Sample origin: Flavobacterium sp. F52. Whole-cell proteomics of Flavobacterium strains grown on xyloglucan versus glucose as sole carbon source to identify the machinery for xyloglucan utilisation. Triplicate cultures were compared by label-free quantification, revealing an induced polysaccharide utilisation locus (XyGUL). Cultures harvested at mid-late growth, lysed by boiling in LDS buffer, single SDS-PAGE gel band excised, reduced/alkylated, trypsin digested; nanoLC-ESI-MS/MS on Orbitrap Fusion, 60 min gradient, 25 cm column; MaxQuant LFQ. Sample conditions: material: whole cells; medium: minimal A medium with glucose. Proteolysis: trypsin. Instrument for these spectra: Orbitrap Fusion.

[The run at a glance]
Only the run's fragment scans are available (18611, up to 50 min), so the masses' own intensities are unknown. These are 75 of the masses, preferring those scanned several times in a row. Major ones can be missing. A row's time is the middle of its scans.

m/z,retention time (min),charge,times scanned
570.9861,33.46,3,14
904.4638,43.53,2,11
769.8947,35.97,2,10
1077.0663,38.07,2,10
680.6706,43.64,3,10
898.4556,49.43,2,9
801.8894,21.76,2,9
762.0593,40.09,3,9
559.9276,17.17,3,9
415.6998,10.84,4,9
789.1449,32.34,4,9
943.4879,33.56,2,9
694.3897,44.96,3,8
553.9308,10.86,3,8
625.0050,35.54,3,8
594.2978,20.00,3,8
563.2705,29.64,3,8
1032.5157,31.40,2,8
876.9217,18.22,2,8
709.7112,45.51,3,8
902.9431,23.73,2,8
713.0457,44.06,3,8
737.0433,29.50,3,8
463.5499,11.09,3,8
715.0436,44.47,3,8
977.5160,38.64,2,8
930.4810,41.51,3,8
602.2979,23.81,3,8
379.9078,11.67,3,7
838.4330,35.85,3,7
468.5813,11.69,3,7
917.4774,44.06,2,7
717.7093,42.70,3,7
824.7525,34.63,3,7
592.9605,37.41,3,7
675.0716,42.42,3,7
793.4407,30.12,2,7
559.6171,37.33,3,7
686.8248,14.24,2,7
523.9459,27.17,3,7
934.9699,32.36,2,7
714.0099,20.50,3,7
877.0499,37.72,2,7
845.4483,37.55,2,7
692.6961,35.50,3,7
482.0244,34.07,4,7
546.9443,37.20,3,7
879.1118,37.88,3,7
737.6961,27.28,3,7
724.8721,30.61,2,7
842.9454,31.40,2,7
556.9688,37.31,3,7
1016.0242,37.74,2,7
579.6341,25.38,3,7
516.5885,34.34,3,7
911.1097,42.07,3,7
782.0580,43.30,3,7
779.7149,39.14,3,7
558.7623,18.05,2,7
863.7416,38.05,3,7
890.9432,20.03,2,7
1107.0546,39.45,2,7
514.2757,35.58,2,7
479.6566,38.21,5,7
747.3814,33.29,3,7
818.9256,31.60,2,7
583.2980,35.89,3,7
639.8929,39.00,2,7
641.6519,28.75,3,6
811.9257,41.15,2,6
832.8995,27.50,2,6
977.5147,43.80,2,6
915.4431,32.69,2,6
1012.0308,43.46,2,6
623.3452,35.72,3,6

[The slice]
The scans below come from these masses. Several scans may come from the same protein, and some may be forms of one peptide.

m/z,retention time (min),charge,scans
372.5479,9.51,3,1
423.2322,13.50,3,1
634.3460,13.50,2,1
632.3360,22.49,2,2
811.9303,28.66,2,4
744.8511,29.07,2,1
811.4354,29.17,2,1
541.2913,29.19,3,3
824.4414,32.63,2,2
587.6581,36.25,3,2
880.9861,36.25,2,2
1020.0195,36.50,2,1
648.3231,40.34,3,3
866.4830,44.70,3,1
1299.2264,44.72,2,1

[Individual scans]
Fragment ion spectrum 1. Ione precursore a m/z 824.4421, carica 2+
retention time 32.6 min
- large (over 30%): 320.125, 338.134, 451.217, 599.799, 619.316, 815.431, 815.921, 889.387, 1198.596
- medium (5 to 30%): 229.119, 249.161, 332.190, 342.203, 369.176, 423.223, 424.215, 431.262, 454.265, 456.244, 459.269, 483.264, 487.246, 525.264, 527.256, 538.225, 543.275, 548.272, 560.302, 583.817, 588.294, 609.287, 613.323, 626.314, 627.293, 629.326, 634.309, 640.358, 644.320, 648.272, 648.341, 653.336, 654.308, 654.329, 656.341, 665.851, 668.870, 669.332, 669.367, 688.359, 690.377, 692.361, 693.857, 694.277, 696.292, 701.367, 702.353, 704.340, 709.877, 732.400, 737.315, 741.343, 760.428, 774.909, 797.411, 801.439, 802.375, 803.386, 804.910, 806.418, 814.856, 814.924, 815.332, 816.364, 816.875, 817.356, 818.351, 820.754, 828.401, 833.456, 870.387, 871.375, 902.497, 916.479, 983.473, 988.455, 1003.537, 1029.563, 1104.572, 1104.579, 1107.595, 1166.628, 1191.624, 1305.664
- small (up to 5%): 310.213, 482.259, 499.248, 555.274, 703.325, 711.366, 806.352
Potential peptides:
- (+26.02)-VGEGIHLTLNENAVR, probability 40%
- other, probability 60%
From: Outer membrane protein OmpA (SAMN02927916_3701, A0ABY0M434, Flavobacterium anhuiense), if the peptide is right
Peak identities:
- b4, 369.176
- a5, 454.265
- y4, 459.269
- b5, 482.259
- y10^2, 583.817
- b6, 619.316
- y11^2, 640.358
- y12^2, 668.870
- y12^2+i, 669.367
- y6, 702.353
- b7, 732.400
- y7-H2O, 797.411
- y7, 815.431
- p-NH3^2, 815.921
- b8, 833.456
- y8, 916.479
- y9, 1029.563
- y10, 1166.628

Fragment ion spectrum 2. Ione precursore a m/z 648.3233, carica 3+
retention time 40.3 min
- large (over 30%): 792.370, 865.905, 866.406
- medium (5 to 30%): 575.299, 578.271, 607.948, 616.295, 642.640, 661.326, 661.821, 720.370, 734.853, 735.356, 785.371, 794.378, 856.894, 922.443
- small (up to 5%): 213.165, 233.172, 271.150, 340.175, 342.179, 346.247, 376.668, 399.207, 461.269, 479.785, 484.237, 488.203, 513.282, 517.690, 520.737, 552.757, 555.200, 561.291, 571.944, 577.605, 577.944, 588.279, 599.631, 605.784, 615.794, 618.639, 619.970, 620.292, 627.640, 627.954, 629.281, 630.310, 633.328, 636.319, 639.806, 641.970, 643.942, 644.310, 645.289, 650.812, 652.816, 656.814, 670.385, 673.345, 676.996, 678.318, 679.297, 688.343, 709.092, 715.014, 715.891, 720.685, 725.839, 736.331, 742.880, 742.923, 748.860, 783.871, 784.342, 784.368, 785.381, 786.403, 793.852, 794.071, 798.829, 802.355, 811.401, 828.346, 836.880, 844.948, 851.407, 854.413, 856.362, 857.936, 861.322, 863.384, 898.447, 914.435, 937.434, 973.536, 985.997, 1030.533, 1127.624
Potential peptides:
- VLFDFLREEMSDDKAK, probability 99%
From: Ribonuclease G (NU08_1130, A0A444W3L6, Flavobacterium anhuiense)
Peak identities:
- y3, 346.247
- y4, 461.269
- b9^2, 575.299
- y14^3, 577.605
- y14^3+i, 577.944
- p-NH3^3, 642.640
- y11-NH3^2, 652.816
- y11^2, 661.326
- y12-H2O^2, 725.839
- y12^2, 734.853
- y12^2+i, 735.356
- y13-NH3^2, 783.871
- y13-NH3^2+i, 784.368
- y13^2, 792.370
- y7, 794.378
- b14-H2O^2, 854.413
- y14-H2O^2, 856.894
- y14^2, 865.905
- y14^2+i, 866.406
- y15^2, 922.443

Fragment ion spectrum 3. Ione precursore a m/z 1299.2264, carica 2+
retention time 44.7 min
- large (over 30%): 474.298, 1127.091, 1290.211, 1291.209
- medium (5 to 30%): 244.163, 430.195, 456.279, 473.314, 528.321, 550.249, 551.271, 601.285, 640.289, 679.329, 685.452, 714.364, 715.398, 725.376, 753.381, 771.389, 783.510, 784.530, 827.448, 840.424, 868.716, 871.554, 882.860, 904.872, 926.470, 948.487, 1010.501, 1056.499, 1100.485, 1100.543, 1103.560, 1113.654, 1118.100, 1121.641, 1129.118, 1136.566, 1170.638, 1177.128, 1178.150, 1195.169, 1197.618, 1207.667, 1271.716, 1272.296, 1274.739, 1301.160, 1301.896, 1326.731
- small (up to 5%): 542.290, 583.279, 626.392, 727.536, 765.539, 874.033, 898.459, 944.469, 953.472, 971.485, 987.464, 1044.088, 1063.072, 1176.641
Potential peptides:
- EIDKDGIITDILSANQSVLVQVVK, probability 99%
From: Ribonuclease G (NU08_1130, A0A444W3L6, Flavobacterium anhuiense)
Peak identities:
- y4-NH3, 456.279
- y4, 473.314
- b5-H2O, 583.279
- b5, 601.285
- b6-H2O, 640.289
- y6, 685.452
- b7-H2O, 753.381
- b7, 771.389
- y7, 784.530
- y8, 871.554
- b17-H2O^2, 898.459
- b18-NH3^2, 948.487
- b20^2, 1063.072
- b10, 1100.543
- y10, 1113.654
- b21-H2O^2, 1118.100
- b21^2, 1127.091
- b22^2, 1176.641
- y22^2, 1178.150
- y12, 1271.716
- p-H2O^2, 1290.211
- b12, 1326.731

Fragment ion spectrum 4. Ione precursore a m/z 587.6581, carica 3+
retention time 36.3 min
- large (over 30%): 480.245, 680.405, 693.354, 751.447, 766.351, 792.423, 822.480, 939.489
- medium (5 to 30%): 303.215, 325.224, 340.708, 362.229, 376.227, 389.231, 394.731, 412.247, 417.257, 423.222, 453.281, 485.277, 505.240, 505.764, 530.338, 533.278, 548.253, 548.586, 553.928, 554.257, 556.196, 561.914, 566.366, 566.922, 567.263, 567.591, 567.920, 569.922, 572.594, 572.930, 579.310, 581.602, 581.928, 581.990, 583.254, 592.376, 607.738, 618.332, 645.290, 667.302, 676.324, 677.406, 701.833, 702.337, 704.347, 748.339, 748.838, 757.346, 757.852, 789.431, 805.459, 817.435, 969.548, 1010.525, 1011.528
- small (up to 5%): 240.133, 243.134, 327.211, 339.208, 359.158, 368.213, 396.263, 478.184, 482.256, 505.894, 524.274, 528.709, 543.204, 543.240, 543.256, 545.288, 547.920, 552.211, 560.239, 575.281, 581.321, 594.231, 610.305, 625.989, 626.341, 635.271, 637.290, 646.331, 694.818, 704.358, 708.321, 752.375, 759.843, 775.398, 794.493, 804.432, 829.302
Potential peptides:
- KPVAGLNAAFVNVGFEK, probability 99%
From: Ribonuclease G (NU08_1130, A0A444W3L6, Flavobacterium anhuiense)
Peak identities:
- b3, 325.224
- b7^2, 340.708
- b8^2, 376.227
- b4, 396.263
- y3, 423.222
- b5, 453.281
- y4, 480.245
- b10^2, 485.277
- y9^2, 505.764
- b6, 566.366
- y5, 579.310
- p-NH3^3, 581.990
- y12-NH3^2, 646.331
- y6-NH3, 676.324
- b7, 680.405
- y6, 693.354
- b8, 751.447
- y7-NH3, 775.398
- y7, 792.423
- b9-NH3, 805.459
- b9, 822.480
- y8, 939.489
- b10, 969.548
- y9, 1010.525

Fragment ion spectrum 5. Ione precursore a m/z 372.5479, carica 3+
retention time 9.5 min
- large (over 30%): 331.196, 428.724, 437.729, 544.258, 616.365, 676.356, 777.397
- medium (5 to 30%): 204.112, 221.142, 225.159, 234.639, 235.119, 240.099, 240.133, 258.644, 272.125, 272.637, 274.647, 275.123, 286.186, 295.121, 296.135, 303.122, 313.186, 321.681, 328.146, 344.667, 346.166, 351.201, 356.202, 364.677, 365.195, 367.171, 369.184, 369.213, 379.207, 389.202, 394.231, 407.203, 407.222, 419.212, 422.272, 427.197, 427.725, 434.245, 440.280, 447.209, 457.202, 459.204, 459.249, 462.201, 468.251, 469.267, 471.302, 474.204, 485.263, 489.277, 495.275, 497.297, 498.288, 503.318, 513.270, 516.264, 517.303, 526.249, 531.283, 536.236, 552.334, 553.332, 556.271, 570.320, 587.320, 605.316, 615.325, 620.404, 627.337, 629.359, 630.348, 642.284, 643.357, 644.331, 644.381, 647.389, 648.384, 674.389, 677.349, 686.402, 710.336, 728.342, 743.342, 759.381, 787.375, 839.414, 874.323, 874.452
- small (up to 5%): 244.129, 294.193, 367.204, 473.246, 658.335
Potential peptides:
- KLPTAHHPSK, probability 99%
From: Ribonuclease G (NU08_1130, A0A444W3L6, Flavobacterium anhuiense)
Peak identities:
- b2-NH3, 225.159
- y3-H2O, 313.186
- y3, 331.196
- y7^2, 389.202
- int(PTAH), 407.203
- b4-H2O, 422.272
- y8-H2O^2, 428.724
- y8^2, 437.729
- b4, 440.280
- int(TAHH), 447.209
- y4, 468.251
- b9^2, 485.263
- int(PTAHH), 544.258
- y5, 605.316
- b6, 648.384
- y6-H2O, 658.335
- y6, 676.356
- y7-H2O, 759.381
- y7, 777.397
- y8, 874.452

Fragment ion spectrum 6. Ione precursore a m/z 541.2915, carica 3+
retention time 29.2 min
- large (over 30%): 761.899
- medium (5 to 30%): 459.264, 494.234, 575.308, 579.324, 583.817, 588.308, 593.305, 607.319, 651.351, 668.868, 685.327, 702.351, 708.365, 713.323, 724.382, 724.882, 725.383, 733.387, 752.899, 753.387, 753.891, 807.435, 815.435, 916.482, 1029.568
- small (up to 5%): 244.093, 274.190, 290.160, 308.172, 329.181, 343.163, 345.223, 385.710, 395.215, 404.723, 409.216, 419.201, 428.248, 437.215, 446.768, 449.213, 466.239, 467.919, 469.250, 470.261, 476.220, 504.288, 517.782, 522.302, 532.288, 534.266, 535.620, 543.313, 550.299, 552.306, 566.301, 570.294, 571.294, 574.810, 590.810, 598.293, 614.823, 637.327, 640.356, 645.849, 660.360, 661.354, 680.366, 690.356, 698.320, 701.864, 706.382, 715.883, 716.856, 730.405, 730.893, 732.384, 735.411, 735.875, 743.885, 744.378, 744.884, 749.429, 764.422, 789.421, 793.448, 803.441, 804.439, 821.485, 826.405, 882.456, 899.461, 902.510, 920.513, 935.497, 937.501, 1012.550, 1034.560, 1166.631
Potential peptides:
- VGEGIHLTLNENAVR, probability 99%
From: Outer membrane protein OmpA (SAMN02927916_3701, A0ABY0M434, Flavobacterium anhuiense)
Peak identities:
- int(NE), 244.093
- y2, 274.190
- int(GIH), 308.172
- int(TLN), 329.181
- b4, 343.163
- y3, 345.223
- b8-H2O^2, 395.215
- int(EGIH), 437.215
- y4, 459.264
- b10^2, 517.782
- p-NH3^3, 535.620
- y5-H2O, 570.294
- y10-H2O^2, 574.810
- y10-NH3^2, 575.308
- y10^2, 583.817
- y5, 588.308
- b6, 593.305
- y11^2, 640.356
- y12-NH3^2, 660.360
- y12^2, 668.868
- y6-NH3, 685.327
- y6, 702.351
- b7, 706.382
- b14^2, 724.382
- y13-NH3^2, 724.882
- y13-NH3^2+i, 725.383
- y13^2, 733.387
- y14-H2O^2, 752.899
- y14-NH3^2, 753.387
- y14-NH3^2+i, 753.891
- y14^2, 761.899
- b8-H2O, 789.421
- b8, 807.435
- y7, 815.435
- y8-NH3, 899.461
- b9-H2O, 902.510
- y8, 916.482
- b9, 920.513
- y9-NH3, 1012.550
- y9, 1029.568
- b10, 1034.560
- y10, 1166.631

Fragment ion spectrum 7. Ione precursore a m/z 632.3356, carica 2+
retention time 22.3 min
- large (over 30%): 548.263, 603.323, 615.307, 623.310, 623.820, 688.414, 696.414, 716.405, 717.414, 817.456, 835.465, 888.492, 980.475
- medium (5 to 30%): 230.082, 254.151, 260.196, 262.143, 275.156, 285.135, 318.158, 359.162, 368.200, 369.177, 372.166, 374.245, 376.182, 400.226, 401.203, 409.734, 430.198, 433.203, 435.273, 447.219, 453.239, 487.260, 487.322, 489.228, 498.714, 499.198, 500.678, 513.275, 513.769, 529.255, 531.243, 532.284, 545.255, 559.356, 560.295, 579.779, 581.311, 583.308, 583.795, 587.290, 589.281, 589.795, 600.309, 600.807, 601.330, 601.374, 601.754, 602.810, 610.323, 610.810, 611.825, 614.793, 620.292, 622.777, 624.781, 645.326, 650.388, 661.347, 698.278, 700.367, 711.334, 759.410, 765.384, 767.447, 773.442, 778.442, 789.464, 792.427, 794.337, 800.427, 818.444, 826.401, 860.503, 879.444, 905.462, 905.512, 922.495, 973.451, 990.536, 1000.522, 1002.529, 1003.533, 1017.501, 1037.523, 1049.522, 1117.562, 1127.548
Potential peptides:
- RVEFAITANDK, probability 99%
From: Outer membrane protein OmpA (SAMN02927916_3701, A0ABY0M434, Flavobacterium anhuiense)
Peak identities:
- y2, 262.143
- y3-NH3, 359.162
- y3, 376.182
- b7-H2O^2, 400.226
- y4-NH3, 430.198
- y4, 447.219
- y5-NH3, 531.243
- b4, 532.284
- y5, 548.263
- b5, 603.323
- p-NH3^2, 623.820
- y6, 661.347
- a6, 688.414
- b6, 716.405
- a7, 789.464
- b7-NH3, 800.427
- b7, 817.456
- y8, 879.444
- b8, 888.492
- b9, 1002.529
- b9+i, 1003.533
- b10, 1117.562

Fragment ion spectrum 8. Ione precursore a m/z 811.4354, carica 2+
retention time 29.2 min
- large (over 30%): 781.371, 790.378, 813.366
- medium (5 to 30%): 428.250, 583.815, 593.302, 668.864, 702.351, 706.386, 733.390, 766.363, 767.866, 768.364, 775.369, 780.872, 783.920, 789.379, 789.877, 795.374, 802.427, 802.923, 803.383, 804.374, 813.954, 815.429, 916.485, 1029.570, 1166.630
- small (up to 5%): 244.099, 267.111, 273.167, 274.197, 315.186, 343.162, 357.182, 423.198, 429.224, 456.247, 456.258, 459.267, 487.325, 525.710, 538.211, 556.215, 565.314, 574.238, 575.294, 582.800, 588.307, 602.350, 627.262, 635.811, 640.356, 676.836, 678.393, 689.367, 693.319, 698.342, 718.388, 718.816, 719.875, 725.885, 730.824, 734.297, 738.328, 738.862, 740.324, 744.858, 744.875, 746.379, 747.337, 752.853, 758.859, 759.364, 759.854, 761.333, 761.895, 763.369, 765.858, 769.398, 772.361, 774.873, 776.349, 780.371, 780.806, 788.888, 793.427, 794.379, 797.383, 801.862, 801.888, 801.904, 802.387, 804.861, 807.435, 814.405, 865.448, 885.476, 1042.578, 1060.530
The same neutral mass as scan 6, in a different charge state and at about the same time. Recurring here: that scan's y8, y9, y10, y10^2, y11^2, y12^2, y13^2 and y14^2.
Potential peptides:
- VGEGIHLTLNENAVR, probability 99%
From: Outer membrane protein OmpA (SAMN02927916_3701, A0ABY0M434, Flavobacterium anhuiense)
Peak identities:
- b4, 343.162
- a5, 428.250
- b5, 456.247
- y4, 459.267
- b6-H2O, 575.294
- y10^2, 583.815
- y5, 588.307
- b6, 593.302
- y11^2, 640.356
- y12^2, 668.864
- a7, 678.393
- y6, 702.351
- b7, 706.386
- y13^2, 733.390
- y14^2, 761.895
- p-H2O^2, 802.427
- p-NH3^2, 802.923
- b8, 807.435
- y7, 815.429
- y8, 916.485
- y9, 1029.570
- y10, 1166.630

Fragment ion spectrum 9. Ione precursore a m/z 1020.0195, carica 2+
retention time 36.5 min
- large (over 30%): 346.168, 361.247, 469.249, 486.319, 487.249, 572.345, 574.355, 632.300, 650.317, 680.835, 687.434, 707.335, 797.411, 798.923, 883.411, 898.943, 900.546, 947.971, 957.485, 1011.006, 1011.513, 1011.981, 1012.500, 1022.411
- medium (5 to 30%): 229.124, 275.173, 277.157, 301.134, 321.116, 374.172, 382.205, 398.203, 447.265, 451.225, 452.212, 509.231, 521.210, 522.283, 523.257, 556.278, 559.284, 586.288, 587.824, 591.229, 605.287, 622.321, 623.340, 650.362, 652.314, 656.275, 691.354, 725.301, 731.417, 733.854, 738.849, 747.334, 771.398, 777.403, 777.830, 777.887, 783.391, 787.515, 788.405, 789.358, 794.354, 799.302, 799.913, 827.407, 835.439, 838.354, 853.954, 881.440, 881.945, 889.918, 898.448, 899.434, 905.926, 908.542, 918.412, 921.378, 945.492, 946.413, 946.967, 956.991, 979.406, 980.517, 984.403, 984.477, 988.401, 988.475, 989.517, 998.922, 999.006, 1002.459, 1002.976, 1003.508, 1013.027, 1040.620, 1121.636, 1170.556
Potential peptides:
- DAFLHYHDLGPNLASQLK, probability 60%
- other, probability 40%
From: Ribonuclease G (NU08_1130, A0A444W3L6, Flavobacterium anhuiense), if the peptide is right
Peak identities:
- b13-NH3^2, 738.849
- b6, 747.334
- y14-NH3^2, 788.405
- b17^2, 946.967
- p-H2O^2, 1011.006
- p-NH3^2, 1011.513
- y10, 1040.620
Another precursor seems to contribute: GASSALYGSEAM(+15.99)GGVINVITK, charge 2, m/z 1021.01; its peaks: y3 361.247, b6 487.249, y5 574.355, b7 650.317, b8 707.335, y9 900.546

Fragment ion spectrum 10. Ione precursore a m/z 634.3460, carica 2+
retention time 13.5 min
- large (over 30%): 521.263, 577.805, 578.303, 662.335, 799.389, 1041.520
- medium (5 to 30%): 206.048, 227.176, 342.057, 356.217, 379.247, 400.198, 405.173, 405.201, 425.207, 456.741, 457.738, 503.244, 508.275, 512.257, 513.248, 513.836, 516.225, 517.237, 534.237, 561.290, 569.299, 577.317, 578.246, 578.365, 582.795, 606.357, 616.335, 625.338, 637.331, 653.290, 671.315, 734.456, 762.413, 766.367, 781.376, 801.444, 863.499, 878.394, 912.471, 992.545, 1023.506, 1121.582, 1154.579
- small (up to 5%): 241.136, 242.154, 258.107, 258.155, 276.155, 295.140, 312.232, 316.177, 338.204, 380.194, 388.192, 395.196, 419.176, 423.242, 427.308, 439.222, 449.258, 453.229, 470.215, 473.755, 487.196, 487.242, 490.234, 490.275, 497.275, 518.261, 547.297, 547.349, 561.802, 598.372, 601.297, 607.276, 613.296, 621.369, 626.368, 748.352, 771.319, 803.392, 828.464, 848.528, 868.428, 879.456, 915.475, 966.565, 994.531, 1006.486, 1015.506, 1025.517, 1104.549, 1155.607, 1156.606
Potential peptides:
- LIELHKEEEK, probability 99%
From: Ribonuclease G (NU08_1130, A0A444W3L6, Flavobacterium anhuiense)
Peak identities:
- b2, 227.176
- y2, 276.155
- b3-H2O, 338.204
- b3, 356.217
- int(LHK), 379.247
- int(ELH), 380.194
- y6^2, 400.198
- y3, 405.201
- b7-H2O^2, 423.242
- y7^2, 456.741
- y8-H2O^2, 512.257
- y4-H2O, 516.225
- y8^2, 521.263
- y4, 534.237
- b9^2, 561.290
- y9-NH3^2, 569.299
- y9^2, 577.805
- y9^2+i, 578.303
- a5, 578.365
- b5, 606.357
- p-H2O^2, 625.338
- y5, 662.335
- b6, 734.456
- y6-H2O, 781.376
- y6, 799.389
- b7, 863.499
- y7, 912.471
- b8, 992.545
- y8-H2O, 1023.506
- y8, 1041.520
- b9-NH3, 1104.549
- b9, 1121.582

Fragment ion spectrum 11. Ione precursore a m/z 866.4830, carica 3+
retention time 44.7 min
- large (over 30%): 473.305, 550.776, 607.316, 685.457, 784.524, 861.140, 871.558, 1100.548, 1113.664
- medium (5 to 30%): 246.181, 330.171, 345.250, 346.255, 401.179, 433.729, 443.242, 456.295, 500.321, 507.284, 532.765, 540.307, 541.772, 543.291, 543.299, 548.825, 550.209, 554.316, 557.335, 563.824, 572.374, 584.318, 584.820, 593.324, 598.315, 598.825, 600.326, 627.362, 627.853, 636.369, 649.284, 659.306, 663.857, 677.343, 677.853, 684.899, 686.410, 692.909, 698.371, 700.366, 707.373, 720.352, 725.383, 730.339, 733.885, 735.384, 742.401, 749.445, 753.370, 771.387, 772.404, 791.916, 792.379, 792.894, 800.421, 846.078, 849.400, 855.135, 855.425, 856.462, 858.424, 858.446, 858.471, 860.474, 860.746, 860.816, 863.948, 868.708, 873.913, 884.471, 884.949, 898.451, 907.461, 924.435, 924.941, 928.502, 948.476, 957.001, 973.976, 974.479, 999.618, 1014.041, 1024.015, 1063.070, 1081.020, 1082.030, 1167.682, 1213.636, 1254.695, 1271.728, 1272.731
The same neutral mass as scan 3, at another charge and at about the same time. The peaks in common include that scan's b10, b20^2, y4, y6, y7, y8, y10 and y12.
Potential peptides:
- EIDKDGIITDILSANQSVLVQVVK, probability 99%
From: Ribonuclease G (NU08_1130, A0A444W3L6, Flavobacterium anhuiense)
Peak identities:
- y2, 246.181
- a3, 330.171
- y3, 345.250
- int(SANQ), 401.179
- b8-H2O^2, 433.729
- y4, 473.305
- y9^2, 500.321
- b10-H2O^2, 541.772
- y10-NH3^2, 548.825
- b10^2, 550.776
- y10^2, 557.335
- y5, 572.374
- b11-H2O^2, 598.315
- b11^2, 607.316
- y12-H2O^2, 627.362
- y12-NH3^2, 627.853
- y12^2, 636.369
- b12^2, 663.857
- y6, 685.457
- y13^2, 692.909
- b13-H2O^2, 698.371
- b13^2, 707.373
- b14-H2O^2, 733.885
- y14^2, 749.445
- b7-H2O, 753.370
- b7, 771.387
- y7, 784.524
- b16-NH3^2, 855.425
- p-H2O^3, 860.474
- p-NH3^3, 860.816
- b16^2, 863.948
- y8, 871.558
- b8, 884.471
- b17-H2O^2, 898.451
- b17^2, 907.461
- b18-NH3^2, 948.476
- b18^2, 957.001
- y9, 999.618
- b20^2, 1063.070
- b10, 1100.548
- y10, 1113.664
- y11-NH3, 1167.682
- b11, 1213.636
- y12-NH3, 1254.695
- y12, 1271.728

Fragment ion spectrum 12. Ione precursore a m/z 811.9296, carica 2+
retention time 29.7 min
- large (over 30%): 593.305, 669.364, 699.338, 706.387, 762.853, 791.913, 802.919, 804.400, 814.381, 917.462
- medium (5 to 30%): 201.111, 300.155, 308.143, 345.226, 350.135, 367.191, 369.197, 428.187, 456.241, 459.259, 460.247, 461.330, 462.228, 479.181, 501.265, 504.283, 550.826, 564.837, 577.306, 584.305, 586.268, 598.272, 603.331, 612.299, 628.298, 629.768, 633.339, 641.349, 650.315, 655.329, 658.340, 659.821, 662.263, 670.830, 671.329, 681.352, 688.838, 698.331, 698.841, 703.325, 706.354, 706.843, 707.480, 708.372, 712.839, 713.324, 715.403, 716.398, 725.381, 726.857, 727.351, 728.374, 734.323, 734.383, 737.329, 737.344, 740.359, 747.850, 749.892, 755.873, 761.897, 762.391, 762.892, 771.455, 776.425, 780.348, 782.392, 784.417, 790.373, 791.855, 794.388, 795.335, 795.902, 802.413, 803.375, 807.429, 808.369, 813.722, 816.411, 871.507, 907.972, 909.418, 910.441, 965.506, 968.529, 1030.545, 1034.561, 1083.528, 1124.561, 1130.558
Against scan 8, this peptide measures about 0.99 Da heavier. Recurring here: scan 8's b5, b6, b7 and b8. Shifted by that mass: that scan's y4 to 460.247, y6 to 703.325, y7 to 816.411, y8 to 917.462, y9 to 1030.545.
Potential peptides:
- VGEGIHLTLNEN(+0.98)AVR, probability 90%
- VGEGIHLTLN(+0.98)ENAVR, probability 5%
From: Outer membrane protein OmpA (SAMN02927916_3701, A0ABY0M434, Flavobacterium anhuiense)
Peak identities (first sequence):
- int(EGI), 300.155
- y3, 345.226
- b5, 456.241
- y4, 460.247
- y10^2, 584.305
- b6, 593.305
- y12^2, 669.364
- y6, 703.325
- b7, 706.387
- y13-NH3^2, 725.381
- y14^2, 762.391
- y14^2+i, 762.892
- p-H2O^2, 802.919
- b8, 807.429
- y7, 816.411
- y8, 917.462
- y9, 1030.545
- b10, 1034.561

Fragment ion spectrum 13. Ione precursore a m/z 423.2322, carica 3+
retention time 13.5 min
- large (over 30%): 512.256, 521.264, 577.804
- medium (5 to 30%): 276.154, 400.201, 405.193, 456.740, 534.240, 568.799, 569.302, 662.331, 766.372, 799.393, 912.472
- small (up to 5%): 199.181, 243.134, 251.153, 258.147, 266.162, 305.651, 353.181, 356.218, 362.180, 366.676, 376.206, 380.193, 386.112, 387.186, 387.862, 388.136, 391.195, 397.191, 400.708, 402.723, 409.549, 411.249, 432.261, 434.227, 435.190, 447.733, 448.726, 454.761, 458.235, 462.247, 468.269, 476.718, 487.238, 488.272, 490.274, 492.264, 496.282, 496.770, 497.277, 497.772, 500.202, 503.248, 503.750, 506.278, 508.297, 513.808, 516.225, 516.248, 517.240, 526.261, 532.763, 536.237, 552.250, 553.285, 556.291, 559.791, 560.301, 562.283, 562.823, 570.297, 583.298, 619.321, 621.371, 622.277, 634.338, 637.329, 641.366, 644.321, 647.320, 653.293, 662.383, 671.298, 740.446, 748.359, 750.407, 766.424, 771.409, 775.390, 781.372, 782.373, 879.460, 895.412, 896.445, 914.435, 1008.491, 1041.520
The same neutral mass as scan 10, in a different charge state and at about the same time. The peaks in common include that scan's y5, y6, y6^2, y7, y7^2, y8, y8^2 and y9^2.
Potential peptides:
- LIELHKEEEK, probability 99%
From: Ribonuclease G (NU08_1130, A0A444W3L6, Flavobacterium anhuiense)
Peak identities:
- a2, 199.181
- int(IE), 243.134
- y2-H2O, 258.147
- int(HK), 266.162
- y2, 276.154
- b3, 356.218
- int(ELH-H2O), 362.180
- int(ELH), 380.193
- y3-H2O, 387.186
- int(EEE), 388.136
- y6-H2O^2, 391.195
- y6^2, 400.201
- y3, 405.193
- y7-H2O^2, 447.733
- y7^2, 456.740
- b8^2, 496.770
- y8-H2O^2, 512.256
- y4-H2O, 516.225
- y8^2, 521.264
- y4, 534.240
- y9-H2O^2, 568.799
- y9^2, 577.804
- y5-H2O, 644.321
- y5, 662.331
- y6-H2O, 781.372
- y6-NH3, 782.373
- y6, 799.393
- y7, 912.472
- y8, 1041.520

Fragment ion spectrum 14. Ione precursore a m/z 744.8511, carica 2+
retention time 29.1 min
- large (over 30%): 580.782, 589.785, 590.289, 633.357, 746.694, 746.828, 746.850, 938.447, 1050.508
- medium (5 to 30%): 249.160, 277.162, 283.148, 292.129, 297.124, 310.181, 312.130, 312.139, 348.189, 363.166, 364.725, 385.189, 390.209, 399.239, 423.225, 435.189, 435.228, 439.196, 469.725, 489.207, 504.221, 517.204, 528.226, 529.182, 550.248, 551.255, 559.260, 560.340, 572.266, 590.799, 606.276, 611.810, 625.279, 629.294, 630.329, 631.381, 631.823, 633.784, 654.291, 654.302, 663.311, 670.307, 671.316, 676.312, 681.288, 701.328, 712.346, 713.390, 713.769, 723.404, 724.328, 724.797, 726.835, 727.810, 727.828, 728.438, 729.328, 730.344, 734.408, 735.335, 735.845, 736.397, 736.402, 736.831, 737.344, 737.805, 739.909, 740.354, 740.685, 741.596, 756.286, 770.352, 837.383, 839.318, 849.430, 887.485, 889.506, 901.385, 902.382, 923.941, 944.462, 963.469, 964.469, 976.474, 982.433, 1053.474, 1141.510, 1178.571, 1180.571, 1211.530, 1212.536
Potential peptides:
- FYQSNDTPIFEK, probability 99%
From: Ribonuclease G (NU08_1130, A0A444W3L6, Flavobacterium anhuiense)
Peak identities:
- a2, 283.148
- y3, 423.225
- b3, 439.196
- y10-H2O^2, 580.782
- y10^2, 589.785
- y5, 633.357
- y11^2, 671.316
- y6, 734.408
- p-H2O^2, 735.845
- b7-NH3, 839.318
- y7, 849.430
- y8, 963.469
- y8+i, 964.469
- y9, 1050.508
- y10, 1178.571

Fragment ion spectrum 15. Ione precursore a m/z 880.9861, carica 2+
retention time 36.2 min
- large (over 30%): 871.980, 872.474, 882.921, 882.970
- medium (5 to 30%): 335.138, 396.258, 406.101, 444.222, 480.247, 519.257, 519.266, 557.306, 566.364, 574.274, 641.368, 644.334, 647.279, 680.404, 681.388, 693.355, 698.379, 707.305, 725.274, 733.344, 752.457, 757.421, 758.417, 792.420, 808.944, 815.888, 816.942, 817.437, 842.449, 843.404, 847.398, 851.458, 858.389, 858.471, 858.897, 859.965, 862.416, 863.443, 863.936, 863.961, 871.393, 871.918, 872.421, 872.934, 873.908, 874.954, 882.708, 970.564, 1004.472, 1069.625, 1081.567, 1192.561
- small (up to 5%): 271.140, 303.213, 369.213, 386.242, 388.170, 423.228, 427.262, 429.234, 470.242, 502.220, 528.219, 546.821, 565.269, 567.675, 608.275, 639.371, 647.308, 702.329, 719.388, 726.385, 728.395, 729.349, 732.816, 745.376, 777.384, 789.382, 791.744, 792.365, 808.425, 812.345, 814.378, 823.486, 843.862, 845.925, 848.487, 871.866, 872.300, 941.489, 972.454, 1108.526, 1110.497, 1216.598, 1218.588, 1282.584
The same neutral mass as scan 4, at another charge and at about the same time. Shared peaks include that scan's b4, b6, b7, y3, y4, y6 and y7.
Potential peptides:
- KPVAGLNAAFVNVGFEK, probability 99%
From: Ribonuclease G (NU08_1130, A0A444W3L6, Flavobacterium anhuiense)
Peak identities:
- int(NVG), 271.140
- b4, 396.258
- y3, 423.228
- y8^2, 470.242
- y4, 480.247
- b6, 566.364
- b13^2, 641.368
- b7, 680.404
- y6, 693.355
- y7, 792.420
- y16-NH3^2, 808.425
- y16^2, 816.942
- y16^2+i, 817.437
- p-H2O^2, 871.980
- p-NH3^2, 872.474
- y10, 1081.567
Another precursor seems to contribute: M(+15.99)TTLNELNAISPIDGR, charge 2, m/z 880.94; its peaks: y5 557.306, y6 644.334, y7 757.421, b9 1004.472

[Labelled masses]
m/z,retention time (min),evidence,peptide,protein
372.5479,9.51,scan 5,KLPTAHHPSK,Ribonuclease G (A0A444W3L6)
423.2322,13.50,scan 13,LIELHKEEEK,Ribonuclease G (A0A444W3L6)
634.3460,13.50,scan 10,LIELHKEEEK,Ribonuclease G (A0A444W3L6)
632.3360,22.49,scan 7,RVEFAITANDK,Outer membrane protein OmpA (A0ABY0M434)
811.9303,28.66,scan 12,VGEGIHLTLNEN(+0.98)AVR (site uncertain),Outer membrane protein OmpA (A0ABY0M434)
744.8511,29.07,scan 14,FYQSNDTPIFEK,Ribonuclease G (A0A444W3L6)
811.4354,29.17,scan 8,VGEGIHLTLNENAVR,Outer membrane protein OmpA (A0ABY0M434)
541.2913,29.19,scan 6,VGEGIHLTLNENAVR,Outer membrane protein OmpA (A0ABY0M434)
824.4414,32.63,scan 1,(+26.02)-VGEGIHLTLNENAVR (only a guess),"Outer membrane protein OmpA (A0ABY0M434), if the peptide is right"
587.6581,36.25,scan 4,KPVAGLNAAFVNVGFEK,Ribonuclease G (A0A444W3L6)
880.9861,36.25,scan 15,KPVAGLNAAFVNVGFEK,Ribonuclease G (A0A444W3L6)
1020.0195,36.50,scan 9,DAFLHYHDLGPNLASQLK (uncertain),"Ribonuclease G (A0A444W3L6), if the peptide is right"
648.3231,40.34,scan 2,VLFDFLREEMSDDKAK,Ribonuclease G (A0A444W3L6)
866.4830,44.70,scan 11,EIDKDGIITDILSANQSVLVQVVK,Ribonuclease G (A0A444W3L6)
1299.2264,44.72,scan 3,EIDKDGIITDILSANQSVLVQVVK,Ribonuclease G (A0A444W3L6)

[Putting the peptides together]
- Scans 2, 3, 4, 5, 10, 11, 13, 14 and 15: 6 peptides of Ribonuclease G (NU08_1130, A0A444W3L6, Flavobacterium anhuiense). These scans cover residues 24-33, 48-64, 105-128, 218-227, 278-289 and 380-395 of its 514 residues. Scan 9 may belong here too.
- Scans 6, 7, 8 and 12: 2 peptides of Outer membrane protein OmpA (SAMN02927916_3701, A0ABY0M434, Flavobacterium anhuiense). These scans cover residues 100-114 and 210-220 of its 231 residues. Scan 1 may belong here too.